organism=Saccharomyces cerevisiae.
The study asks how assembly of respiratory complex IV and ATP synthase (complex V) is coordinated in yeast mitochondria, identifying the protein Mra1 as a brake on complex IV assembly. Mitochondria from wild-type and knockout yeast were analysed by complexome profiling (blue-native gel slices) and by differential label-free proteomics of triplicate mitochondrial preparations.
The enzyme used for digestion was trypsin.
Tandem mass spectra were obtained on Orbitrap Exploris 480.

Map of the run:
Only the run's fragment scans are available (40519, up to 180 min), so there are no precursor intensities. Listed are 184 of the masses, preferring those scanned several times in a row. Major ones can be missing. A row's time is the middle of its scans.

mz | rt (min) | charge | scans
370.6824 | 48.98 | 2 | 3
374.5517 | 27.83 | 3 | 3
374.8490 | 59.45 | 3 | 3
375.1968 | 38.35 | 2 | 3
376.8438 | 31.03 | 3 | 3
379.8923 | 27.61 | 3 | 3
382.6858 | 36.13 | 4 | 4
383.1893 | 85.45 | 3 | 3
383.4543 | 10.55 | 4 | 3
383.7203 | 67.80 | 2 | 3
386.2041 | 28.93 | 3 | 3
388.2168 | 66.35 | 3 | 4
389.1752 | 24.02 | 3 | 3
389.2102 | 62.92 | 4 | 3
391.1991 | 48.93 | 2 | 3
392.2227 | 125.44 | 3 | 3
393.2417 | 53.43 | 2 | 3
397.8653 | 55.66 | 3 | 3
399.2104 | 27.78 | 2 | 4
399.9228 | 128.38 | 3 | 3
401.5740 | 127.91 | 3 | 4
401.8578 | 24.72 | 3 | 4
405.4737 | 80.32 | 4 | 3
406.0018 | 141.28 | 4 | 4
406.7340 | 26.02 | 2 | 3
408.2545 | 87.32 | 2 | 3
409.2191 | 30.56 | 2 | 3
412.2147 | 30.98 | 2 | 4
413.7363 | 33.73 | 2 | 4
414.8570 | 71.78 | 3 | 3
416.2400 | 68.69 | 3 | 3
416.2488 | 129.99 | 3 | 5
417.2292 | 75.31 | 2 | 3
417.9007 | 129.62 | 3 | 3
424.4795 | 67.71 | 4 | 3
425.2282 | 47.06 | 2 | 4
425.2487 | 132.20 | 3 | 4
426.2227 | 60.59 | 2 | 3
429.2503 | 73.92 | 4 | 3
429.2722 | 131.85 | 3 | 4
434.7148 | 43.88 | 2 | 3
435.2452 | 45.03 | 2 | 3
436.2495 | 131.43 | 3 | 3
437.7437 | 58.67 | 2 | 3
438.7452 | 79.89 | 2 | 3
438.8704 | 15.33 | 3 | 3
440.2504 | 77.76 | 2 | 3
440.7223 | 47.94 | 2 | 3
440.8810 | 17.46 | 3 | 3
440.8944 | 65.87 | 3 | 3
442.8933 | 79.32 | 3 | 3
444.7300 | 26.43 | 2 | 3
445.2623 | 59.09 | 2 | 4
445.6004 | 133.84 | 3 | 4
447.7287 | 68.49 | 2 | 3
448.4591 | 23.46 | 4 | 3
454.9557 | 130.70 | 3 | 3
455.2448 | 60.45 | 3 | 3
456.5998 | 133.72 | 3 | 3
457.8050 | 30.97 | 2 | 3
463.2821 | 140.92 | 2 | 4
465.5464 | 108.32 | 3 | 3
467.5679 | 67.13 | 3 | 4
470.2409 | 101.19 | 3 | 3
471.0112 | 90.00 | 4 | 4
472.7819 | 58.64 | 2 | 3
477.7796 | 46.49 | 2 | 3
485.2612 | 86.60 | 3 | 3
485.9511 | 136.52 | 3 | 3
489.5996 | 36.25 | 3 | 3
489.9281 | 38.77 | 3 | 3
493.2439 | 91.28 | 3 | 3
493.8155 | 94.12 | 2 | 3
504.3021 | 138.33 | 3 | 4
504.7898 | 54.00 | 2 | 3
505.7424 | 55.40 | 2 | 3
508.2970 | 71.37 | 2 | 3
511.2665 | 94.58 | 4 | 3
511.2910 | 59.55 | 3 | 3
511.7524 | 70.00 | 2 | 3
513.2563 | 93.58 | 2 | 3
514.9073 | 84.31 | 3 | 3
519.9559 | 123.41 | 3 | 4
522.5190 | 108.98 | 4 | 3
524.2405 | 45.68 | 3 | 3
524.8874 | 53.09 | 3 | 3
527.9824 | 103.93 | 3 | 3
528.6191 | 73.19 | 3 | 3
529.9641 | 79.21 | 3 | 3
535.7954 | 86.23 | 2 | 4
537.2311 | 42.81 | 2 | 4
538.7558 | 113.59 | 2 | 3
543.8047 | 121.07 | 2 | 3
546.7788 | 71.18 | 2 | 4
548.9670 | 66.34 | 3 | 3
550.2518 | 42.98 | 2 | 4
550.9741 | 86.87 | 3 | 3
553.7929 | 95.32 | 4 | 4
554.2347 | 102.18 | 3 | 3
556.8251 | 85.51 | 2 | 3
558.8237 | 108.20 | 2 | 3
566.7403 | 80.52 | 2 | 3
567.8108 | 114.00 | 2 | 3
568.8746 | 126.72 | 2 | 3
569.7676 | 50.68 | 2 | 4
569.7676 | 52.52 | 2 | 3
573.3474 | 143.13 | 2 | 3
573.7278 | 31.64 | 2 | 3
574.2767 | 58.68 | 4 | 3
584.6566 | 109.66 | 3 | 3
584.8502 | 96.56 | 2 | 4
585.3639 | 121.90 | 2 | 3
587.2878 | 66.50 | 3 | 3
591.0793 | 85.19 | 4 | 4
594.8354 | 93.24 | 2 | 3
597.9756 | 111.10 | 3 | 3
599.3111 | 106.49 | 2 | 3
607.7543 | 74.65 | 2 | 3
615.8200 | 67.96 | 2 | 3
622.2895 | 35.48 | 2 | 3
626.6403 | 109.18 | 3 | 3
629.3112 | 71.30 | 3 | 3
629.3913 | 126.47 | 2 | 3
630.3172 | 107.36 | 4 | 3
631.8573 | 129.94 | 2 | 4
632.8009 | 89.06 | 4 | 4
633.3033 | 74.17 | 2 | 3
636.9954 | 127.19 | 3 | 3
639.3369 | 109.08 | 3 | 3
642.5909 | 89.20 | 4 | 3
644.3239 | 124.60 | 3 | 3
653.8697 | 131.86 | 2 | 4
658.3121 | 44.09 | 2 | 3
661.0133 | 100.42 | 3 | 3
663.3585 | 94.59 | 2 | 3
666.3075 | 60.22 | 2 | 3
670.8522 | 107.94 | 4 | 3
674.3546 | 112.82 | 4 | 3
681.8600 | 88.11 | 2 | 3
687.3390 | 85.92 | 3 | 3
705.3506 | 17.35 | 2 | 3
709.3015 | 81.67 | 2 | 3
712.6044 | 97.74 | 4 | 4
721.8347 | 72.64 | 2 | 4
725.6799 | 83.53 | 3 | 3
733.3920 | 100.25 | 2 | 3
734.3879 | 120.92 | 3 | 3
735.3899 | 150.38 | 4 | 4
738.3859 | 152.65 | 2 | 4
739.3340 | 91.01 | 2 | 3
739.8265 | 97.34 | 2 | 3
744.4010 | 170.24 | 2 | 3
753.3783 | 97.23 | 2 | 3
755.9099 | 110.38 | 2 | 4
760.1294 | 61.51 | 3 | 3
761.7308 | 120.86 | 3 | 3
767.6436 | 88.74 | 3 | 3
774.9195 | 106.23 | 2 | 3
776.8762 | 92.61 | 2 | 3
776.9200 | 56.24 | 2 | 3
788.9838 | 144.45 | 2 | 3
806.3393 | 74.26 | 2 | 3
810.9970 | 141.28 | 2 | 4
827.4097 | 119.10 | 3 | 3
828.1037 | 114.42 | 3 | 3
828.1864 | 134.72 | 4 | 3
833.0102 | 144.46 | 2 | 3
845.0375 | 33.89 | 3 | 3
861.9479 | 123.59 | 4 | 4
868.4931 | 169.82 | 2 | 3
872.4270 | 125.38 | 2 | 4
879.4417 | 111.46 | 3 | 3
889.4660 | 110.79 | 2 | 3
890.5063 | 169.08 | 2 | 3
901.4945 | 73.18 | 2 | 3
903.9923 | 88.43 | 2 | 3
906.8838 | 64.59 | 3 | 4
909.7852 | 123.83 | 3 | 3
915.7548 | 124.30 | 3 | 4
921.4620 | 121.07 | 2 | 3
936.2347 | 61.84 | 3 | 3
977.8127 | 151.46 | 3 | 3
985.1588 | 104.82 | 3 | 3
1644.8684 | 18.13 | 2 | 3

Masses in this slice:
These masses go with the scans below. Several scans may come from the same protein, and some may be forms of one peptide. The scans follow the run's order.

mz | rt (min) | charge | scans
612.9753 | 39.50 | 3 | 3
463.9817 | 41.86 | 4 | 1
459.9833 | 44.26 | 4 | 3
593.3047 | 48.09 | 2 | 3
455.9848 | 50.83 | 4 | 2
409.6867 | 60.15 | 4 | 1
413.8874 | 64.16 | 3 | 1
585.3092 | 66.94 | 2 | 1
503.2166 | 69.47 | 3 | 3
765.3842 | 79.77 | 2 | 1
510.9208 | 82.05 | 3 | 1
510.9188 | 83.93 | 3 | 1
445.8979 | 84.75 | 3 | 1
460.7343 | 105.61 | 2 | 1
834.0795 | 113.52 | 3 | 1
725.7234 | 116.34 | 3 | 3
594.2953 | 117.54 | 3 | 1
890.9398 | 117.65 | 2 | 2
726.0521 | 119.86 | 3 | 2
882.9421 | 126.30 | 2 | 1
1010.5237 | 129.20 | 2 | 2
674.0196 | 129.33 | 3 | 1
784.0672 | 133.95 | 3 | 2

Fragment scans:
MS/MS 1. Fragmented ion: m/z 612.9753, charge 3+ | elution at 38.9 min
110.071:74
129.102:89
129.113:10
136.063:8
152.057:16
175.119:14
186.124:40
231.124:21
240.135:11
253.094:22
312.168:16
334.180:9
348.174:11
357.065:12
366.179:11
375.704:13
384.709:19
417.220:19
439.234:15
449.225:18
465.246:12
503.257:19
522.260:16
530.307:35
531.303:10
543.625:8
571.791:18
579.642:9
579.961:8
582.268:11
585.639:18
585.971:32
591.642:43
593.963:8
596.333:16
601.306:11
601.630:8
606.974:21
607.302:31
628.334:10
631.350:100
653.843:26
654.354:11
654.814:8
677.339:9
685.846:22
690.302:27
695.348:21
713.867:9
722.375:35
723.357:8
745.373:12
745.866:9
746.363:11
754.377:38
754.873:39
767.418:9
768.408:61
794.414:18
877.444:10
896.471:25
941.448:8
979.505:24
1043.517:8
Possible identities:
1. GSGKHDLVM(+15.99)QHTLQNR [99%]
Source protein: Mitochondrial escape protein 2 (YME2, P32843)
Assignments:
| m/z | ion |
|---|---|
| 631.350 | y5 |
| 110.071 | imm(H) |
| 768.408 | y6 |
| 591.642 | precursor-CH4SO^3 |
| 186.124 | GK internal |
| 754.873 | y12^2 M+1 |
| 754.377 | y12^2 |
| 722.375 | y12-CH4SO^2 |
| 530.307 | y4 |
| 607.302 | precursor-NH3^3 |
| 653.843 | y11-CH4SO^2 |
| 896.471 | y7 |
| 979.505 | y8-CH4SO |
| 685.846 | y11^2 |
| 253.094 | HD internal |
| 695.348 | b7 |
| 606.974 | precursor-H2O^3 |
| 417.220 | y3 |
| 384.709 | y6^2 |
| 571.791 | y9^2 |
| 449.225 | b5-H2O |
| 794.414 | b8 |
| 312.168 | b4-H2O |
| 596.333 | y10-CH4SO^2 |
| 522.260 | y8^2 |
| 175.119 | y1 |
| 375.704 | y6-H2O^2 |
| 465.246 | HDLV internal |
| 745.373 | y12-H2O^2 |
| 746.363 | y12-NH3^2 M+1 |
| 348.174 | b7^2 |
| 582.268 | b6 |
| 366.179 | HDL internal |
| 628.334 | y10^2 |
| 129.113 | imm(R) |
| 745.866 | y12-NH3^2 |
| 677.339 | b7-H2O |
| 1043.517 | y8 |
| 941.448 | b9 |

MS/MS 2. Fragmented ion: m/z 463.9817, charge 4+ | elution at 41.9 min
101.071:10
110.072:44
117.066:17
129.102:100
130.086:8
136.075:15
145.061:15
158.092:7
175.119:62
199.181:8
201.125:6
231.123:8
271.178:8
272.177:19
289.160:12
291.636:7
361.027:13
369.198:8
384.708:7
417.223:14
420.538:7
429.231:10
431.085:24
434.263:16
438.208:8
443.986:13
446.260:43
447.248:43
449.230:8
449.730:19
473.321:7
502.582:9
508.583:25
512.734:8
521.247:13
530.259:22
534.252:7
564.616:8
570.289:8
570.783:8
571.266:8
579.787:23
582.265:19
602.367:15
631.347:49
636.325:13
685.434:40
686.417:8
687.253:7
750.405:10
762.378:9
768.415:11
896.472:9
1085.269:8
Against scan 1, this peptide measures about 15.99 Da heavier. Shared peaks include that scan's b6, y1, y3, y5, y6, y6^2 and y7. Moved by the same mass, divided by the ion's charge: that scan's y8^2 to 530.259, y9^2 to 579.787, y10^2 to 636.325, y12^2 to 762.378.
Possible identities:
1. GSGKHDLVM(+31.99)QHTLQNR [90%]
Source protein: Mitochondrial escape protein 2 (YME2, P32843)
Assignments:
| m/z | ion |
|---|---|
| 175.119 | y1 |
| 631.347 | y5 |
| 110.072 | imm(H) |
| 508.583 | y12^3 |
| 579.787 | y9^2 |
| 530.259 | y8^2 |
| 449.730 | y15^4 |
| 582.265 | b6 |
| 117.066 | a2 |
| 145.061 | b2 |
| 417.223 | y3 |
| 521.247 | y8-H2O^2 |
| 636.325 | y10^2 |
| 289.160 | y2 |
| 768.415 | y6 |
| 101.071 | imm(Q) |
| 750.405 | y6-H2O |
| 896.472 | y7 |
| 762.378 | y12^2 |
| 570.783 | y9-H2O^2 |
| 571.266 | y9-NH3^2 |
| 449.230 | b5-H2O |
| 570.289 | y14^3 |
| 438.208 | GKHD internal |
| 384.708 | y6^2 |
| 158.092 | y1-NH3 |
| 291.636 | b6^2 |
| 534.252 | b10-H2O^2 |

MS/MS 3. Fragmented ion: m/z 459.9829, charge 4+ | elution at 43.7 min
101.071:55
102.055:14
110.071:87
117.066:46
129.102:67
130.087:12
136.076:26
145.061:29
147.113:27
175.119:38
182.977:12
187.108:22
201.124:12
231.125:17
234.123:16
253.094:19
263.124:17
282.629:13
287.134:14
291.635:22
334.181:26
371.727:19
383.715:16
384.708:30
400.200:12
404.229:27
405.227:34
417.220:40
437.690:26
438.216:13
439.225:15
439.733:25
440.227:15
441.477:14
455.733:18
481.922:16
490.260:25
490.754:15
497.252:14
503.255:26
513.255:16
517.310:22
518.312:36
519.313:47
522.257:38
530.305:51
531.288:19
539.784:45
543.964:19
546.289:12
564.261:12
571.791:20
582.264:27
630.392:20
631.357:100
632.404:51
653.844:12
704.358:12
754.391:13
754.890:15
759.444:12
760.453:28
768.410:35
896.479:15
The same neutral mass as scan 1, in a different charge state, but 5 min later. Shared peaks include that scan's y3, y4, y5, y6, y6^2, y7, y8^2 and y9^2.
Possible identities:
1. GSGKHDLVM(+15.99)QHTLQNR [99%]
Source protein: Mitochondrial escape protein 2 (YME2, P32843)
Assignments:
| m/z | ion |
|---|---|
| 631.357 | y5 |
| 110.071 | imm(H) |
| 101.071 | imm(Q) |
| 530.305 | y4 |
| 117.066 | a2 |
| 417.220 | y3 |
| 175.119 | y1 |
| 522.257 | y8^2 |
| 768.410 | y6 |
| 384.708 | y6^2 |
| 145.061 | b2 |
| 582.264 | b6 |
| 503.255 | y12^3 |
| 490.260 | y8-CH4SO^2 |
| 439.733 | y7-H2O^2 |
| 291.635 | b6^2 |
| 571.791 | y9^2 |
| 253.094 | HD internal |
| 455.733 | precursor-NH3^4 |
| 234.123 | b5^2 |
| 513.255 | y8-H2O^2 |
| 440.227 | y7-NH3^2 |
| 896.479 | y7 |
| 282.629 | b6-H2O^2 |
| 400.200 | y3-NH3 |

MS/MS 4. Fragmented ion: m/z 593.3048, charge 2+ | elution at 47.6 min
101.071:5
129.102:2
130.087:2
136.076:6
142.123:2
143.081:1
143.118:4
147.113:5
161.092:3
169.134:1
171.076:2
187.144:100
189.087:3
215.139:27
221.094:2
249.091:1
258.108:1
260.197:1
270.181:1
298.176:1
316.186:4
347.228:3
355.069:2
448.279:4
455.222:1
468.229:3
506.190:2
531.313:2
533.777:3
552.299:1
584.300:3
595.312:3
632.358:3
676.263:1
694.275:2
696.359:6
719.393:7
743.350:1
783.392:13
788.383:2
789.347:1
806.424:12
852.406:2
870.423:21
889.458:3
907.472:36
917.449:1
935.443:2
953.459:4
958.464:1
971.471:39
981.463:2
Possible identities:
1. TLTSSTM(+15.99)TSIK [99%]
Source protein: Mitochondrial escape protein 2 (YME2, P32843)
Assignments:
| m/z | ion |
|---|---|
| 187.144 | a2 |
| 971.471 | y9 |
| 907.472 | y9-CH4SO |
| 215.139 | b2 |
| 870.423 | y8 |
| 783.392 | y7 |
| 806.424 | y8-CH4SO |
| 719.393 | y7-CH4SO |
| 696.359 | y6 |
| 147.113 | y1 |
| 953.459 | y9-H2O |
| 448.279 | y4 |
| 316.186 | b3 |
| 632.358 | y6-CH4SO |
| 161.092 | TS-CO internal |
| 189.087 | TS internal |
| 533.777 | y10-H2O^2 |
| 584.300 | precursor-H2O^2 |
| 595.312 | y5 |
| 347.228 | y3 |
| 171.076 | TS-H2O internal |
| 852.406 | y8-H2O |
| 130.087 | y1-NH3 |
| 129.102 | y1-H2O |
| 221.094 | TM(+15.99)-CO internal |
| 531.313 | y5-CH4SO |
| 298.176 | b3-H2O |
| 260.197 | y2 |
| 249.091 | TM(+15.99) internal |

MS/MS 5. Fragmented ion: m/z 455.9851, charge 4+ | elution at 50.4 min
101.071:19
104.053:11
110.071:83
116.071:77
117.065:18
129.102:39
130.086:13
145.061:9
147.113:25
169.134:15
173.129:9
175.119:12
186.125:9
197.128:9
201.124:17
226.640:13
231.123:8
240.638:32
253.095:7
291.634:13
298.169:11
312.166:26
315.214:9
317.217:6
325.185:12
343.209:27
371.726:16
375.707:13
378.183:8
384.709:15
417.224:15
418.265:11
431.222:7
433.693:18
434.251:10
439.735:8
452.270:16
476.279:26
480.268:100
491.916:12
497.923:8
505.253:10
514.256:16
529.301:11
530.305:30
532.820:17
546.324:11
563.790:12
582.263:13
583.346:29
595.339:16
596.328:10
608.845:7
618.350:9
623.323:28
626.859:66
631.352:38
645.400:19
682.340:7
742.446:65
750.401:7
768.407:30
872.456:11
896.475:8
Against scan 3, this peptide measures about 15.99 Da lighter. Shared peaks include that scan's b6^2, y1, y3, y4, y5, y6, y6^2 and y7. Shifted by that mass, divided by the ion's charge: scan 3's y8^2 to 514.256, y9^2 to 563.790, y12^3 to 497.923.
Possible identities:
1. GSGKHDLVMQHTLQNR [99%]
Source protein: Mitochondrial escape protein 2 (YME2, P32843)
Assignments:
| m/z | ion |
|---|---|
| 110.071 | imm(H) |
| 631.352 | y5 |
| 530.305 | y4 |
| 768.407 | y6 |
| 312.166 | b4-H2O |
| 101.071 | imm(Q) |
| 117.065 | a2 |
| 514.256 | y8^2 |
| 417.224 | y3 |
| 384.709 | y6^2 |
| 582.263 | b6 |
| 375.707 | y6-H2O^2 |
| 291.634 | b6^2 |
| 175.119 | y1 |
| 563.790 | y9^2 |
| 104.053 | imm(M) |
| 505.253 | y8-H2O^2 |
| 145.061 | b2 |
| 439.735 | y7-H2O^2 |
| 497.923 | y12^3 |
| 896.475 | y7 |
| 750.401 | y6-H2O |

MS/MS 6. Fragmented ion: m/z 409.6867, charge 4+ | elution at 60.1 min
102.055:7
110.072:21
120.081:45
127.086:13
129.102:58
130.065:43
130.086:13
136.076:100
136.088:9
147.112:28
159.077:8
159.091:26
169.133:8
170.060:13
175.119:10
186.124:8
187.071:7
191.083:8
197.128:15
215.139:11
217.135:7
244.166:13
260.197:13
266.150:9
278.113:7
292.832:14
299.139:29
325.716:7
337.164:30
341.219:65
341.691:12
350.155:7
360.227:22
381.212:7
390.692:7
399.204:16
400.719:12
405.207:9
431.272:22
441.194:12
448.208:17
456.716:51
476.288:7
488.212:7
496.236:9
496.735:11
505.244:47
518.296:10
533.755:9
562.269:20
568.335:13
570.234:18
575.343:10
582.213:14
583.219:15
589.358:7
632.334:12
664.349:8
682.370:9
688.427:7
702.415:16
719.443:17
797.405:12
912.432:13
Possible identities:
1. YYWGGPDDNHQRK [99%]
Source protein: Mitochondrial escape protein 2 (YME2, P32843)
Assignments:
| m/z | ion |
|---|---|
| 136.076 | imm(Y) |
| 129.102 | y1-H2O |
| 456.716 | y7^2 |
| 505.244 | y8^2 |
| 337.164 | y8^3 |
| 299.139 | a2 |
| 147.112 | y1 |
| 159.091 | imm(W) |
| 431.272 | y3 |
| 110.072 | imm(H) |
| 562.269 | y10^2 |
| 570.234 | b4 |
| 448.208 | y7-NH3^2 |
| 399.204 | y6^2 |
| 130.086 | y1-NH3 |
| 568.335 | y4 |
| 912.432 | y7 |
| 341.691 | y5^2 |
| 797.405 | y6 |
| 496.735 | y8-NH3^2 |
| 682.370 | y5 |
| 533.755 | y9^2 |
| 496.236 | y8-H2O^2 |
| 390.692 | y6-NH3^2 |

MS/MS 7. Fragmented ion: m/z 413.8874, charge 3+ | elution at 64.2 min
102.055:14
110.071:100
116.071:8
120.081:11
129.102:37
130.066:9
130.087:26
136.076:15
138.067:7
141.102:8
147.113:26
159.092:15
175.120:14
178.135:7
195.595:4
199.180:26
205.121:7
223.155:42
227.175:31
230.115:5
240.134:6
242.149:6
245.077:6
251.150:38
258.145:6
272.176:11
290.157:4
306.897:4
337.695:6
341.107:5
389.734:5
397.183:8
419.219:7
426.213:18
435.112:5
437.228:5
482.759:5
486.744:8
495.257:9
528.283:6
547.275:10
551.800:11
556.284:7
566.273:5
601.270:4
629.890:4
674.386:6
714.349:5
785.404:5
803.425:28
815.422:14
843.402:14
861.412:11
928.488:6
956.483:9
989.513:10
Possible identities:
1. HLWEERIEK [99%]
Source protein: Mitochondrial escape protein 2 (YME2, P32843)
Assignments:
| m/z | ion |
|---|---|
| 110.071 | imm(H) |
| 223.155 | a2 |
| 251.150 | b2 |
| 129.102 | y1-H2O |
| 803.425 | y6 |
| 130.087 | y1-NH3 |
| 147.113 | y1 |
| 426.213 | b6^2 |
| 159.092 | imm(W) |
| 102.055 | imm(E) |
| 551.800 | y8^2 |
| 989.513 | y7 |
| 547.275 | b8^2 |
| 495.257 | y7^2 |
| 130.066 | y2-NH3^2 |
| 486.744 | y7-NH3^2 |
| 419.219 | b3-H2O |
| 674.386 | y5 |
| 258.145 | y2-H2O |
| 337.695 | y5^2 |
| 482.759 | b7^2 |
| 437.228 | b3 |
| 566.273 | b4 |
| 601.270 | WEER internal |

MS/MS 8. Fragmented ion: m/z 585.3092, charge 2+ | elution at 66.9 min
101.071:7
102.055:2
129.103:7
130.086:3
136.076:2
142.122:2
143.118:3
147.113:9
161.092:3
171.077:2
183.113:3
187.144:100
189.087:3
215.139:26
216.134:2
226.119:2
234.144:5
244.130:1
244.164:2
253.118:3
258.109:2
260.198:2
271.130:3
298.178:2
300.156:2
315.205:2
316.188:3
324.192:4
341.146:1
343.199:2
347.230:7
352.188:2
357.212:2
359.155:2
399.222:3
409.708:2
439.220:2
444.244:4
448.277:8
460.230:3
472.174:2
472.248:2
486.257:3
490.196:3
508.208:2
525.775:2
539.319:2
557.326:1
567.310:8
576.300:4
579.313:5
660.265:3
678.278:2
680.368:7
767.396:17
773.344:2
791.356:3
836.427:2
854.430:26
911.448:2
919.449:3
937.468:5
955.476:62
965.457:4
Relative to scan 4, the neutral mass is about 15.99 Da lighter. Shared peaks include scan 4's b2, b3, y1, y2, y3 and y4. Moved by the same mass: that scan's y5 to 579.313, y6 to 680.368, y7 to 767.396, y8 to 854.430, y9 to 955.476.
Possible identities:
1. TLTSSTMTSIK [99%]
Source protein: Mitochondrial escape protein 2 (YME2, P32843)
Assignments:
| m/z | ion |
|---|---|
| 187.144 | a2 |
| 955.476 | y9 |
| 215.139 | b2 |
| 854.430 | y8 |
| 767.396 | y7 |
| 147.113 | y1 |
| 448.277 | y4 |
| 347.230 | y3 |
| 129.103 | y1-H2O |
| 680.368 | y6 |
| 937.468 | y9-H2O |
| 579.313 | y5 |
| 576.300 | precursor-H2O^2 |
| 161.092 | TS-CO internal |
| 189.087 | TS internal |
| 316.188 | b3 |
| 130.086 | y1-NH3 |
| 525.775 | y10-H2O^2 |
| 298.178 | b3-H2O |
| 836.427 | y8-H2O |
| 260.198 | y2 |
| 171.077 | TS-H2O internal |

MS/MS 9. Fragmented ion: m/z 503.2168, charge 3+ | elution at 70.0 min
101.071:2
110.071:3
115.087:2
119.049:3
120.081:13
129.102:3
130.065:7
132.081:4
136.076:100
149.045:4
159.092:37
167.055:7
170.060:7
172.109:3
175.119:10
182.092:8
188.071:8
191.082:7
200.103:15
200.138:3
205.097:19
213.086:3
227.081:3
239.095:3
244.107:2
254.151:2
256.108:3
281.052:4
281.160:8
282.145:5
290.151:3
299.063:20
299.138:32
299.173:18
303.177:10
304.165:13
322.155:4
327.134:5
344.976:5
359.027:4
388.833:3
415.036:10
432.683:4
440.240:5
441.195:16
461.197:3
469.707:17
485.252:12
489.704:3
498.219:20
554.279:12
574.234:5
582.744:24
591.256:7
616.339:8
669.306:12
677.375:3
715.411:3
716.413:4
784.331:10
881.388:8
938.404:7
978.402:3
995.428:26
Against scan 6, the neutral mass is about 128.09 Da lighter. Shifted by that mass: scan 6's y3 to 303.177 (y2 here), y4 to 440.240 (y3 here), y5 to 554.279 (y4 here), y6 to 669.306 (y5 here), y7 to 784.331 (y6 here).
Possible identities:
1. YYWGGPDDNHQR [99%]
Source protein: Mitochondrial escape protein 2 (YME2, P32843)
Assignments:
| m/z | ion |
|---|---|
| 136.076 | imm(Y) |
| 159.092 | imm(W) |
| 299.138 | a2 |
| 995.428 | y9 |
| 582.744 | y10-NH3^2 |
| 498.219 | y9^2 |
| 469.707 | y8^2 |
| 441.195 | y7^2 |
| 669.306 | y5 |
| 554.279 | y4 |
| 303.177 | y2 |
| 175.119 | y1 |
| 784.331 | y6 |
| 881.388 | y7 |
| 938.404 | y8 |
| 591.256 | y10^2 |
| 440.240 | y3 |
| 327.134 | b2 |
| 432.683 | y7-NH3^2 |
| 489.704 | y9-NH3^2 |
| 110.071 | imm(H) |
| 461.197 | y8-NH3^2 |
| 213.086 | PD internal |
| 978.402 | y9-NH3 |
| 101.071 | imm(Q) |
| 244.107 | WG internal |

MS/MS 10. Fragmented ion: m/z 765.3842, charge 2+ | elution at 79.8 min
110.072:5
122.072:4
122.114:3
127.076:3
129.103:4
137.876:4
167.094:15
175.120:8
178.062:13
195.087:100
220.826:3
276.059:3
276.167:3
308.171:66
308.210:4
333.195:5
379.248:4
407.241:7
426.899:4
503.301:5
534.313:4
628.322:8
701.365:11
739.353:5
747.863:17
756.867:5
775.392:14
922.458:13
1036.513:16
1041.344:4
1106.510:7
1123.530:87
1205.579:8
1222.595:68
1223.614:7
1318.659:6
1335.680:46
Possible identities:
1. GHLVSNFFTNHTR [99%]
Source protein: Mitochondrial escape protein 2 (YME2, P32843)
Assignments:
| m/z | ion |
|---|---|
| 195.087 | b2 |
| 1123.530 | y9 |
| 1222.595 | y10 |
| 308.171 | b3 |
| 1335.680 | y11 |
| 1036.513 | y8 |
| 167.094 | a2 |
| 775.392 | y6 |
| 922.458 | y7 |
| 1205.579 | y10-NH3 |
| 628.322 | y5 |
| 175.120 | y1 |
| 407.241 | b4 |
| 1106.510 | y9-NH3 |
| 1318.659 | y11-NH3 |
| 756.867 | precursor-NH3^2 |
| 110.072 | imm(H) |
| 379.248 | a4 |
| 276.167 | y2 |

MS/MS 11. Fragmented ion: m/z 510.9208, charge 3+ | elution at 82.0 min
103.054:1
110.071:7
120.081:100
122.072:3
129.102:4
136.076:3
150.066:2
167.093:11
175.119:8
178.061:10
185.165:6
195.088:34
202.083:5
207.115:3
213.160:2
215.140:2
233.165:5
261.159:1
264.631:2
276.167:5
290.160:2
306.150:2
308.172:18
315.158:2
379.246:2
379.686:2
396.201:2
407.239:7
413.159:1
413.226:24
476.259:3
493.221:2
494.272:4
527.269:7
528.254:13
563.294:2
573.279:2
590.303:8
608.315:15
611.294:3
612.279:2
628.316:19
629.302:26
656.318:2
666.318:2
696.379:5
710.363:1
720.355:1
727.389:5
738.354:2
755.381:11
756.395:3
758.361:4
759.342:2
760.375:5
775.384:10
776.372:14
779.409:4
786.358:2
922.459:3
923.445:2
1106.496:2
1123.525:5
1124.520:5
Relative to scan 10, this peptide measures about 0.99 Da heavier. Shared peaks include that scan's b2, b3, b4, y1 and y2. Moved by the same mass: scan 10's y5 to 629.302, y6 to 776.372, y7 to 923.445, y9 to 1124.520.
Possible identities:
1. GHLVSNFFTN(+0.98)HTR [98%]
Source protein: Mitochondrial escape protein 2 (YME2, P32843)
Assignments:
| m/z | ion |
|---|---|
| 120.081 | imm(F) |
| 195.088 | b2 |
| 629.302 | y5 |
| 413.226 | y3 |
| 308.172 | b3 |
| 608.315 | b6 |
| 776.372 | y6 |
| 528.254 | y4 |
| 167.093 | a2 |
| 755.381 | b7 |
| 175.119 | y1 |
| 590.303 | b6-H2O |
| 110.071 | imm(H) |
| 407.239 | b4 |
| 185.165 | LV-CO internal |
| 276.167 | y2 |
| 727.389 | a7 |
| 1124.520 | y9 |
| 202.083 | SN internal |
| 494.272 | b5 |
| 758.361 | y6-H2O |
| 611.294 | y5-H2O |
| 207.115 | y3^2 |
| 476.259 | b5-H2O |
| 923.445 | y7 |
| 315.158 | y5^2 |
| 306.150 | y5-H2O^2 |
| 290.160 | b3-H2O |
| 396.201 | y3-NH3 |
| 1106.496 | y9-H2O |
| 612.279 | y5-NH3 |
| 213.160 | LV internal |
| 264.631 | y4^2 |
| 738.354 | b7-NH3 |
| 379.246 | a4 |
| 759.342 | y6-NH3 |
| 379.686 | y6-H2O^2 |

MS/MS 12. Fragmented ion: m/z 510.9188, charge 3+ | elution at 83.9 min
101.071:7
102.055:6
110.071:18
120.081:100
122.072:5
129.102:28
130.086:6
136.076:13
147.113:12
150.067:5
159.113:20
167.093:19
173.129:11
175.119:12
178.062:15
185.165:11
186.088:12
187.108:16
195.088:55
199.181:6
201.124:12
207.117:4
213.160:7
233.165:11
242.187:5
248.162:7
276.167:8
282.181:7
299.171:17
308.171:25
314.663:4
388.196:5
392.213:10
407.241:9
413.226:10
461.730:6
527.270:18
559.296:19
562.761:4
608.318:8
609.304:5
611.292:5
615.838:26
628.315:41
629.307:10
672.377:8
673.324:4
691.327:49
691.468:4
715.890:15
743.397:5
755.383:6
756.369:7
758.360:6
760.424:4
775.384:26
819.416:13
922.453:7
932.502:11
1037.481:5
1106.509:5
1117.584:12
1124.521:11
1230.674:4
Same precursor as scan 11, but 2 min later. A modification may sit on another residue here, which would move the fragments between the two sites. Recurring here: scan 11's b2, b3, b4, y1, y2, y3, y3^2 and y9.
Possible identities:
1. GHLVSN(+0.98)FFTNHTR [99%]
Source protein: Mitochondrial escape protein 2 (YME2, P32843)
Assignments:
| m/z | ion |
|---|---|
| 120.081 | imm(F) |
| 195.088 | b2 |
| 628.315 | y5 |
| 775.384 | y6 |
| 308.171 | b3 |
| 159.113 | VS-CO internal |
| 167.093 | a2 |
| 110.071 | imm(H) |
| 527.270 | y4 |
| 187.108 | VS internal |
| 175.119 | y1 |
| 1124.521 | y9 |
| 185.165 | LV-CO internal |
| 413.226 | y3 |
| 407.241 | b4 |
| 276.167 | y2 |
| 922.453 | y7 |
| 756.369 | b7 |
| 213.160 | LV internal |
| 758.360 | y6-NH3 |
| 461.730 | y7^2 |
| 1037.481 | y8 |
| 611.292 | y5-NH3 |
| 609.304 | b6 |
| 388.196 | y6^2 |
| 1106.509 | y9-H2O |
| 562.761 | y9^2 |
| 314.663 | y5^2 |
| 207.117 | y3^2 |

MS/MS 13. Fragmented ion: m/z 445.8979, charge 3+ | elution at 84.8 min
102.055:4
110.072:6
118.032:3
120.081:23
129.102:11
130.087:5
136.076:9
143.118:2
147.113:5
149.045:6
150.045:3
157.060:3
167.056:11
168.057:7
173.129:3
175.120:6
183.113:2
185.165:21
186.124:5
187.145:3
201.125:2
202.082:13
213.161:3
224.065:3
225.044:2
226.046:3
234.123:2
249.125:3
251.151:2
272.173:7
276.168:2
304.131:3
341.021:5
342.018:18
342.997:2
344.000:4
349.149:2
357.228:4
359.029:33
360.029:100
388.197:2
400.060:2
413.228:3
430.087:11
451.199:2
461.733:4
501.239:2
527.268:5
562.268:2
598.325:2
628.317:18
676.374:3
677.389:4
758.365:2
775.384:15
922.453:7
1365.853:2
Compared with scan 10, this peptide measures about 194.08 Da lighter. Shared peaks include scan 10's y1, y2, y5, y6 and y7. Shifted by that mass: scan 10's b4 to 213.161 (b2 here).
Possible identities:
1. LVSNFFTNHTR [99%]
Source protein: Mitochondrial escape protein 2 (YME2, P32843)
Assignments:
| m/z | ion |
|---|---|
| 120.081 | imm(F) |
| 185.165 | a2 |
| 628.317 | y5 |
| 775.384 | y6 |
| 922.453 | y7 |
| 175.120 | y1 |
| 110.072 | imm(H) |
| 527.268 | y4 |
| 461.733 | y7^2 |
| 413.228 | y3 |
| 213.161 | b2 |
| 758.365 | y6-NH3 |
| 562.268 | y9^2 |
| 349.149 | SNF internal |
| 388.197 | y6^2 |
| 276.168 | y2 |

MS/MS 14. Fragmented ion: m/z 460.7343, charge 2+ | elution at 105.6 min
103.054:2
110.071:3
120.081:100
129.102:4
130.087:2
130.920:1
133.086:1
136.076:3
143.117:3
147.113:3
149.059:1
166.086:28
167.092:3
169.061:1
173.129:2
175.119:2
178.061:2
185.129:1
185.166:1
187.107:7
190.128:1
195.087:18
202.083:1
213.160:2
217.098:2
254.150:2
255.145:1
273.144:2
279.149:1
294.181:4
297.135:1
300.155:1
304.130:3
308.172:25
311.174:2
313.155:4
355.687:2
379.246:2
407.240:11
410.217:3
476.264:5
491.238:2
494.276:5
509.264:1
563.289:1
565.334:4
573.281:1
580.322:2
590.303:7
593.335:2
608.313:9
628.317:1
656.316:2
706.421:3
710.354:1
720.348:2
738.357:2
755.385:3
Relative to scan 10, this peptide measures about 609.30 Da lighter. The peaks in common include that scan's b2, b3 and b4. Shifted by that mass: scan 10's y6 to 166.086 (y1 here), y7 to 313.155 (y2 here).
Possible identities:
1. GHLVSNFF [99%]
Source protein: Mitochondrial escape protein 2 (YME2, P32843)
Assignments:
| m/z | ion |
|---|---|
| 120.081 | imm(F) |
| 166.086 | y1 |
| 308.172 | b3 |
| 195.087 | b2 |
| 407.240 | b4 |
| 608.313 | b6 |
| 187.107 | VS internal |
| 590.303 | b6-H2O |
| 476.264 | b5-H2O |
| 494.276 | b5 |
| 313.155 | y2 |
| 110.071 | imm(H) |
| 755.385 | b7 |
| 167.092 | a2 |
| 379.246 | a4 |
| 213.160 | LV internal |
| 580.322 | a6 |
| 738.357 | b7-NH3 |
| 202.083 | SN internal |
| 185.166 | LV-CO internal |

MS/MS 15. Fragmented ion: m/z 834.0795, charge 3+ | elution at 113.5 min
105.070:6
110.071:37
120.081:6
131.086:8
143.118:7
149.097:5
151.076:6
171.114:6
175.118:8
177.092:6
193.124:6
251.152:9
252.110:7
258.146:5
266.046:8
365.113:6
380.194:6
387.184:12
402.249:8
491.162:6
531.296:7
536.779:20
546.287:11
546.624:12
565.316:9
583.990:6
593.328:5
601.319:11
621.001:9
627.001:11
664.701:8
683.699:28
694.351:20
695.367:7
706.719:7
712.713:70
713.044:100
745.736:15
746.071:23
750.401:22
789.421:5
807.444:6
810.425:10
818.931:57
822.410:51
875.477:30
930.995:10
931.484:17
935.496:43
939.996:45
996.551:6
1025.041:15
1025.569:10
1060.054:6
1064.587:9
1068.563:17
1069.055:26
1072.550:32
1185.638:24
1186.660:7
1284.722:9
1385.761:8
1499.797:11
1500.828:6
Possible identities:
1. NC(+47.98)VSGIEIHNTVLHIQYENIR [90%]
Source protein: Mitochondrial escape protein 2 (YME2, P32843)
Assignments:
| m/z | ion |
|---|---|
| 713.044 | y18^3 M+1 |
| 712.713 | y18^3 |
| 818.931 | y13^2 |
| 822.410 | y6 |
| 939.996 | y15^2 |
| 935.496 | y7 |
| 110.071 | imm(H) |
| 1072.550 | y8 |
| 875.477 | y14^2 |
| 1185.638 | y9 |
| 746.071 | y19^3 M+1 |
| 750.401 | y12^2 |
| 536.779 | y8^2 |
| 694.351 | y5 |
| 931.484 | y15-NH3^2 |
| 1068.563 | y18^2 |
| 745.736 | y19^3 |
| 1025.041 | y17^2 |
| 1499.797 | y12 |
| 810.425 | y13-NH3^2 |
| 930.995 | y15-H2O^2 |
| 1284.722 | y10 |
| 251.152 | IH internal |
| 402.249 | y3 |
| 1385.761 | y11 |
| 266.046 | b2 |
| 175.118 | y1 |
| 143.118 | GI-CO internal |
| 252.110 | HN internal |
| 531.296 | y4 |
| 491.162 | b5-H2O |
| 1060.054 | y18-NH3^2 |
| 380.194 | EIH internal |
| 171.114 | GI internal |
| 996.551 | y16^2 |
| 365.113 | b3 |
| 258.146 | SGI internal |
| 593.328 | y9^2 |

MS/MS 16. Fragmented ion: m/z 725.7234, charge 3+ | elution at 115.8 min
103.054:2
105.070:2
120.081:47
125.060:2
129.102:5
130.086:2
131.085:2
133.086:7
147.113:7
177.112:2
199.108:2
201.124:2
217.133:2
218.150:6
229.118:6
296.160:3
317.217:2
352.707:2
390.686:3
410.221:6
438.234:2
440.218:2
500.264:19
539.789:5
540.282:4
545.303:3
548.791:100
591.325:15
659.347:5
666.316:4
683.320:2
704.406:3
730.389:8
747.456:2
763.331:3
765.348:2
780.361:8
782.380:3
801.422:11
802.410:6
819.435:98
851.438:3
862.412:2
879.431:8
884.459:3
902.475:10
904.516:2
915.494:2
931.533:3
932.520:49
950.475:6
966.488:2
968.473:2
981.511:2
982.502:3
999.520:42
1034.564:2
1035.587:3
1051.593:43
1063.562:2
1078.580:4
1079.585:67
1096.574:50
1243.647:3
Possible identities:
1. RYGTIIDIFPPTAANNNVAK [99%]
Source protein: Mitochondrial escape protein 2 (YME2, P32843)
Assignments:
| m/z | ion |
|---|---|
| 548.791 | y11^2 |
| 819.435 | b7 |
| 1079.585 | b9 |
| 1096.574 | y11 |
| 932.520 | b8 |
| 120.081 | imm(F) |
| 1051.593 | a9 |
| 999.520 | y10 |
| 500.264 | y10^2 |
| 591.325 | b5 |
| 801.422 | y8 |
| 902.475 | y9 |
| 730.389 | y7 |
| 147.113 | y1 |
| 218.150 | y2 |
| 802.410 | b7-NH3 |
| 229.118 | ID internal |
| 410.221 | b7^2 |
| 659.347 | y6 |
| 539.789 | y11-H2O^2 |
| 129.102 | y1-H2O |
| 540.282 | y11-NH3^2 |
| 982.502 | y10-NH3 |
| 704.406 | b6 |
| 1243.647 | y12 |
| 884.459 | y9-H2O |
| 296.160 | PPT internal |
| 545.303 | y5 |
| 981.511 | y10-H2O |
| 352.707 | b6^2 |
| 438.234 | PPTAA internal |
| 201.124 | y2-NH3 |
| 130.086 | y1-NH3 |
| 199.108 | PT internal |
| 317.217 | y3 |
| 915.494 | b8-NH3 |

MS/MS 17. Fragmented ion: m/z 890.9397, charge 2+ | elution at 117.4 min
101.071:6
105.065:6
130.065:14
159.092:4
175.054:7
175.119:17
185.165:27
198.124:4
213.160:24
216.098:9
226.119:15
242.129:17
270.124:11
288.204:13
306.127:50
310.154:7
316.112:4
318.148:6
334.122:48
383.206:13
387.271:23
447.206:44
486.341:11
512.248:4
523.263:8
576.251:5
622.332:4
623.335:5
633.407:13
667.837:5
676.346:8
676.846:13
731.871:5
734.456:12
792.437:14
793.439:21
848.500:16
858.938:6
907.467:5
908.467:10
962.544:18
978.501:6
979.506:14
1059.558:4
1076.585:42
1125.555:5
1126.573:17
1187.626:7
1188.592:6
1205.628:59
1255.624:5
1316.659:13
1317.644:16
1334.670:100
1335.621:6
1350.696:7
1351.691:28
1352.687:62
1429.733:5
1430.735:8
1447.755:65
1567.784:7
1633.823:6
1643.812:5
Possible identities:
1. M(+15.99)WLEENNNTFVVIR [99%]
Source protein: Mitochondrial escape protein 2 (YME2, P32843)
Assignments:
| m/z | ion |
|---|---|
| 1334.670 | y11 |
| 1447.755 | y12 |
| 1205.628 | y10 |
| 306.127 | a2 |
| 334.122 | b2 |
| 447.206 | b3 |
| 1076.585 | y9 |
| 185.165 | VI-CO internal |
| 213.160 | VI internal |
| 387.271 | y3 |
| 962.544 | y8 |
| 175.119 | y1 |
| 848.500 | y7 |
| 1317.644 | y11-NH3 |
| 633.407 | y5 |
| 1316.659 | y11-H2O |
| 288.204 | y2 |
| 383.206 | b3-CH4SO |
| 734.456 | y6 |
| 270.124 | b2-CH4SO |
| 486.341 | y4 |
| 216.098 | NT internal |
| 1430.735 | y12-NH3 |
| 1187.626 | y10-H2O |
| 1633.823 | y13 |
| 1188.592 | y10-NH3 |
| 858.938 | precursor-CH4SO^2 |
| 576.251 | b4 |
| 667.837 | y11^2 |
| 1429.733 | y12-H2O |
| 1059.558 | y9-NH3 |
| 512.248 | b4-CH4SO |
| 159.092 | imm(W) |
| 316.112 | b2-H2O |

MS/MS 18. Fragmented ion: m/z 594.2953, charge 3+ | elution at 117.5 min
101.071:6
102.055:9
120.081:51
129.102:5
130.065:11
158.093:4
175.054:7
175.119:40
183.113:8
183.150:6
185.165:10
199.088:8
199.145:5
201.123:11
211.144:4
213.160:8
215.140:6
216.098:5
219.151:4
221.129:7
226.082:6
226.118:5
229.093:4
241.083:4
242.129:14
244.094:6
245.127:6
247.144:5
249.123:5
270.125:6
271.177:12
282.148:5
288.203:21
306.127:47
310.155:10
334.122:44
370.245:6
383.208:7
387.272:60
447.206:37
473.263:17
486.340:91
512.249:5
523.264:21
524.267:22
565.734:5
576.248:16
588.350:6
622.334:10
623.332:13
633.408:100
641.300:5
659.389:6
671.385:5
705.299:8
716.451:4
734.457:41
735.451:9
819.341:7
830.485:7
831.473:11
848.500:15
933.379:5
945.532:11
Same neutral mass as scan 17, at another charge and at about the same time. Shared peaks include scan 17's b4, y1, y2, y3, y4, y5, y6 and y7.
Possible identities:
1. M(+15.99)WLEENNNTFVVIR [99%]
Source protein: Mitochondrial escape protein 2 (YME2, P32843)
Assignments:
| m/z | ion |
|---|---|
| 633.408 | y5 |
| 486.340 | y4 |
| 387.272 | y3 |
| 120.081 | imm(F) |
| 306.127 | a2 |
| 334.122 | b2 |
| 734.457 | y6 |
| 175.119 | y1 |
| 447.206 | b3 |
| 288.203 | y2 |
| 473.263 | y8-NH3^2 |
| 576.248 | b4 |
| 848.500 | y7 |
| 271.177 | y2-NH3 |
| 831.473 | y7-NH3 |
| 185.165 | VI-CO internal |
| 102.055 | imm(E) |
| 213.160 | VI internal |
| 830.485 | y7-H2O |
| 819.341 | b6 |
| 221.129 | TF-CO internal |
| 383.208 | b3-CH4SO |
| 270.125 | b2-CH4SO |
| 226.082 | EN-H2O internal |
| 370.245 | y3-NH3 |
| 244.094 | EN internal |
| 512.249 | b4-CH4SO |
| 933.379 | b7 |
| 199.145 | VV internal |
| 247.144 | FV internal |
| 216.098 | NT internal |
| 249.123 | TF internal |
| 716.451 | y6-H2O |
| 219.151 | FV-CO internal |
| 229.093 | NN internal |
| 158.093 | y1-NH3 |

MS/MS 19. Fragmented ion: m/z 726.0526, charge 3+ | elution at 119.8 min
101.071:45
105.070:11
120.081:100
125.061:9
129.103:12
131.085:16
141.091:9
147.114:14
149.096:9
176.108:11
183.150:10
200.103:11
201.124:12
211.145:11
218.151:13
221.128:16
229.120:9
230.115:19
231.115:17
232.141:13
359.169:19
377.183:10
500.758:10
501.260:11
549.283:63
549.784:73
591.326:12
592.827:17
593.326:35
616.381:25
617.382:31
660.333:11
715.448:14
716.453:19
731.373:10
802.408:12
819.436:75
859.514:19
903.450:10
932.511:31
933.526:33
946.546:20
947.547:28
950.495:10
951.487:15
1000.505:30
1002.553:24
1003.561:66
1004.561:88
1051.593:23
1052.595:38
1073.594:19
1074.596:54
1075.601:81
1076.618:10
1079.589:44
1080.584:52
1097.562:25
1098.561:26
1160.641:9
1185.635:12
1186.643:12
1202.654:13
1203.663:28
Possible identities:
1. RYGTIIDIFPPTAANN(+0.98)NVAK [35%]
2. RYGTIIDIFPPTAAN(+0.98)NNVAK [30%]
3. RYGTIIDIFPPTAANNN(+0.98)VAK [30%]
The site of the modification is ambiguous.
Source protein: Mitochondrial escape protein 2 (YME2, P32843)
Assignments, assuming the first:
| m/z | ion |
|---|---|
| 120.081 | imm(F) |
| 819.436 | b7 |
| 549.784 | y11^2 M+1 |
| 549.283 | y11^2 |
| 1080.584 | b9 M+1 |
| 1079.589 | b9 |
| 932.511 | b8 |
| 1000.505 | y10 |
| 1098.561 | y11 M+1 |
| 1097.562 | y11 |
| 1051.593 | a9 |
| 231.115 | b4-NH3^2 |
| 147.114 | y1 |
| 218.151 | y2 |
| 129.103 | y1-H2O |
| 591.326 | b5 |
| 201.124 | y2-NH3 |
| 802.408 | y8 |
| 501.260 | y10^2 M+1 |
| 660.333 | y6 |
| 500.758 | y10^2 |
| 731.373 | y7 |
| 903.450 | y9 |

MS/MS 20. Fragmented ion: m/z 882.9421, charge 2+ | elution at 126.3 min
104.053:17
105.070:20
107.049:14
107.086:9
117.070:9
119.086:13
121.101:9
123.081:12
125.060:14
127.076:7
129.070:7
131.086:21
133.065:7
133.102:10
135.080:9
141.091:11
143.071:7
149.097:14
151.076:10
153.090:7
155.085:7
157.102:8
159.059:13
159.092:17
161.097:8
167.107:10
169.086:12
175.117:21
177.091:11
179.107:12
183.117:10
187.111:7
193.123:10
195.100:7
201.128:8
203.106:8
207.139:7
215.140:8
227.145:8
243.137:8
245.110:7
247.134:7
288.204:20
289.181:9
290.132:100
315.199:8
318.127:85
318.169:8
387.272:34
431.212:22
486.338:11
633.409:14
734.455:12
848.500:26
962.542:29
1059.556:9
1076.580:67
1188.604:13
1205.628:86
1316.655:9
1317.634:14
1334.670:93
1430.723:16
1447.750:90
Against scan 18, this peptide measures about 15.99 Da lighter. Shared peaks include scan 18's y1, y2, y3, y4, y5, y6 and y7. Moved by the same mass: scan 18's b2 to 318.127, b3 to 431.212.
Possible identities:
1. MWLEENNNTFVVIR [99%]
Source protein: Mitochondrial escape protein 2 (YME2, P32843)
Assignments:
| m/z | ion |
|---|---|
| 290.132 | a2 |
| 1334.670 | y11 |
| 1447.750 | y12 |
| 1205.628 | y10 |
| 318.127 | b2 |
| 1076.580 | y9 |
| 387.272 | y3 |
| 962.542 | y8 |
| 848.500 | y7 |
| 431.212 | b3 |
| 175.117 | y1 |
| 288.204 | y2 |
| 104.053 | imm(M) |
| 159.092 | imm(W) |
| 1430.723 | y12-NH3 |
| 633.409 | y5 |
| 1317.634 | y11-NH3 |
| 1188.604 | y10-NH3 |
| 734.455 | y6 |
| 486.338 | y4 |
| 1059.556 | y9-NH3 |
| 1316.655 | y11-H2O |

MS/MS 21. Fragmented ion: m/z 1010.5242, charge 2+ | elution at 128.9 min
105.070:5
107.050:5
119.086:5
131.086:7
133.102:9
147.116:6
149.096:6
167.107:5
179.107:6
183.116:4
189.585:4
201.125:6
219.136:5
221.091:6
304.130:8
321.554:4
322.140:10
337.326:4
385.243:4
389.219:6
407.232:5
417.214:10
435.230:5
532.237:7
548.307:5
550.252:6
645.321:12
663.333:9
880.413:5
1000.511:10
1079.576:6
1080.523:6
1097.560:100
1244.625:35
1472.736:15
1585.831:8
Possible identities:
1. YGTIIDIFPPTAANN(+0.98)NVAK [30%]
2. YGTIIDIFPPTAAN(+0.98)NNVAK [25%]
3. YGTIIDIFPPTAANNN(+0.98)VAK [25%]
The site of the modification is ambiguous.
Source protein: Mitochondrial escape protein 2 (YME2, P32843), if the peptide is right
Assignments, assuming the first:
| m/z | ion |
|---|---|
| 1097.560 | y11 |
| 1244.625 | y12 |
| 1472.736 | y14 |
| 645.321 | b6-H2O |
| 322.140 | b3 |
| 1000.511 | y10 |
| 417.214 | b4-H2O |
| 663.333 | b6 |
| 1585.831 | y15 |
| 304.130 | b3-H2O |
| 1080.523 | y11-NH3 |
| 221.091 | b2 |
| 201.125 | y2-NH3 |
| 548.307 | b5 |
| 385.243 | GTII internal |

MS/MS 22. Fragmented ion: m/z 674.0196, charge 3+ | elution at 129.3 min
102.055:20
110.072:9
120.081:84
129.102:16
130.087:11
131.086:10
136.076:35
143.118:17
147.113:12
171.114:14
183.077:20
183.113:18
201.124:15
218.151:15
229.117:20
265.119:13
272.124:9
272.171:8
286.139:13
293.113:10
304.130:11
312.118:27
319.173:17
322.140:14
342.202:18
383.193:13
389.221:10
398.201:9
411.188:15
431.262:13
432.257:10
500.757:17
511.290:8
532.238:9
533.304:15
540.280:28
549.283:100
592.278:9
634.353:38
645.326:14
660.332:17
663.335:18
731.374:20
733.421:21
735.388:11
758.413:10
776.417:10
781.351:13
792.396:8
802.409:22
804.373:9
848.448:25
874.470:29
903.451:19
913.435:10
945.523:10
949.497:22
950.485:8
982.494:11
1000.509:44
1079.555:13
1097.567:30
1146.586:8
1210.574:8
Possible identities:
1. YGTIIDIFPPTAANN(+0.98)NVAK [65%]
2. YGTIIDIFPPTAAN(+0.98)NNVAK [30%]
The site of the modification is ambiguous.
Source protein: Mitochondrial escape protein 2 (YME2, P32843)
Assignments, assuming the first:
| m/z | ion |
|---|---|
| 549.283 | y11^2 |
| 120.081 | imm(F) |
| 1000.509 | y10 |
| 136.076 | imm(Y) |
| 1097.567 | y11 |
| 540.280 | y11-H2O^2 |
| 802.409 | y8 |
| 229.117 | ID internal |
| 731.374 | y7 |
| 903.451 | y9 |
| 342.202 | IID internal |
| 663.335 | b6 |
| 660.332 | y6 |
| 143.118 | VA-CO internal |
| 500.757 | y10^2 |
| 129.102 | y1-H2O |
| 218.151 | y2 |
| 201.124 | y2-NH3 |
| 322.140 | b3 |
| 171.114 | VA internal |
| 645.326 | b6-H2O |
| 431.262 | y4 |
| 1079.555 | y11-H2O |
| 147.113 | y1 |
| 982.494 | y10-H2O |
| 304.130 | b3-H2O |
| 130.087 | y1-NH3 |
| 758.413 | b7-H2O |
| 776.417 | b7 |

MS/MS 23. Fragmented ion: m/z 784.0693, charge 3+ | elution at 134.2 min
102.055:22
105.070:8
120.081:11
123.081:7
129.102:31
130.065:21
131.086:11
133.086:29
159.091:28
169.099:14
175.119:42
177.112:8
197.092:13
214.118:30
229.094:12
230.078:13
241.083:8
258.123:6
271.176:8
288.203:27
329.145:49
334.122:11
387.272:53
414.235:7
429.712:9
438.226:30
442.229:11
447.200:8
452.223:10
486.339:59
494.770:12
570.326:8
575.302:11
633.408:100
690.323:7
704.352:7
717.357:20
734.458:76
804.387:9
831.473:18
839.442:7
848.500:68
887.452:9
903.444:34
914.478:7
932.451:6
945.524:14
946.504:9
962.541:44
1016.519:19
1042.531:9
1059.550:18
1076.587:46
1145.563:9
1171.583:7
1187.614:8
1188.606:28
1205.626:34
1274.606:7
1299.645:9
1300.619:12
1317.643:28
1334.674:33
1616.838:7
Relative to scan 17, the neutral mass is about 569.32 Da heavier. Recurring here: that scan's y4, y5, y6, y7, y8, y9, y10 and y11. Moved by the same mass: that scan's b2 to 903.444 (b7 here), b3 to 1016.519 (b8 here), b4 to 1145.563 (b9 here).
Possible identities:
1. VNDLKM(+15.99)WLEENNNTFVVIR [99%]
Source protein: Mitochondrial escape protein 2 (YME2, P32843)
Assignments:
| m/z | ion |
|---|---|
| 633.408 | y5 |
| 734.458 | y6 |
| 848.500 | y7 |
| 486.339 | y4 |
| 387.272 | y3 |
| 329.145 | b3 |
| 1076.587 | y9 |
| 962.541 | y8 |
| 175.119 | y1 |
| 903.444 | b7 |
| 1205.626 | y10 |
| 1334.674 | y11 |
| 214.118 | b2 |
| 1188.606 | y10-NH3 |
| 159.091 | imm(W) |
| 1317.643 | y11-NH3 |
| 288.203 | y2 |
| 102.055 | imm(E) |
| 717.357 | b6 |
| 1016.519 | b8 |
| 831.473 | y7-NH3 |
| 1059.550 | y9-NH3 |
| 945.524 | y8-NH3 |
| 230.078 | ND internal |
| 197.092 | b2-NH3 |
| 229.094 | NN internal |
| 334.122 | M(+15.99)W internal |
| 442.229 | b4 |
| 575.302 | LKM(+15.99)W internal |
| 120.081 | imm(F) |
| 452.223 | b7^2 |
| 1145.563 | b9 |
| 271.176 | y2-NH3 |
| 1187.614 | y10-H2O |
| 570.326 | b5 |
| 1274.606 | b10 |
| 414.235 | a4 |
| 839.442 | b7-CH4SO |

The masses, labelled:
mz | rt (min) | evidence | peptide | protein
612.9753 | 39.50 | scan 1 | GSGKHDLVM(+15.99)QHTLQNR | YME2
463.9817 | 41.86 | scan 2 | GSGKHDLVM(+31.99)QHTLQNR | YME2
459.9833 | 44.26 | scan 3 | GSGKHDLVM(+15.99)QHTLQNR | YME2
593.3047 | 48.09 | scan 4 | TLTSSTM(+15.99)TSIK | YME2
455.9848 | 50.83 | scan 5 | GSGKHDLVMQHTLQNR | YME2
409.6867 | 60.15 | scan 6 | YYWGGPDDNHQRK | YME2
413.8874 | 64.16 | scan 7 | HLWEERIEK | YME2
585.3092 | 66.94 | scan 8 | TLTSSTMTSIK | YME2
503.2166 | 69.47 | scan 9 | YYWGGPDDNHQR | YME2
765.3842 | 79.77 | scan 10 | GHLVSNFFTNHTR | YME2
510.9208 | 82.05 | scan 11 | GHLVSNFFTN(+0.98)HTR | YME2
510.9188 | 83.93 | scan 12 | GHLVSN(+0.98)FFTNHTR | YME2
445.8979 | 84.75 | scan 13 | LVSNFFTNHTR | YME2
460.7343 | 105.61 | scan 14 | GHLVSNFF | YME2
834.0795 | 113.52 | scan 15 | NC(+47.98)VSGIEIHNTVLHIQYENIR | YME2
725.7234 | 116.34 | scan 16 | RYGTIIDIFPPTAANNNVAK | YME2
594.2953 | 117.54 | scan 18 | M(+15.99)WLEENNNTFVVIR | YME2
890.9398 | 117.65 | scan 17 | M(+15.99)WLEENNNTFVVIR | YME2
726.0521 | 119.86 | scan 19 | RYGTIIDIFPPTAANN(+0.98)NVAK (site uncertain) | YME2
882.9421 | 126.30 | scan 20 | MWLEENNNTFVVIR | YME2
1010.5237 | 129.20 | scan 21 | YGTIIDIFPPTAANN(+0.98)NVAK (only a guess) | YME2, if the peptide is right
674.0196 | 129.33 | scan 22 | YGTIIDIFPPTAANN(+0.98)NVAK (site uncertain) | YME2
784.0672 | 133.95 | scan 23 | VNDLKM(+15.99)WLEENNNTFVVIR | YME2

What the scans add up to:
- Scans 1, 2, 3, 4, 5, 6, 7, 8, 9, 10, 11, 12, 13, 14, 15, 16, 17, 18, 19, 20, 22 and 23: 13 peptides of Mitochondrial escape protein 2 (YME2, P32843). These scans cover residues 220-239, 253-273, 275-287, 335-386 and 390-405 of its 850 residues. Scan 21 may belong here too.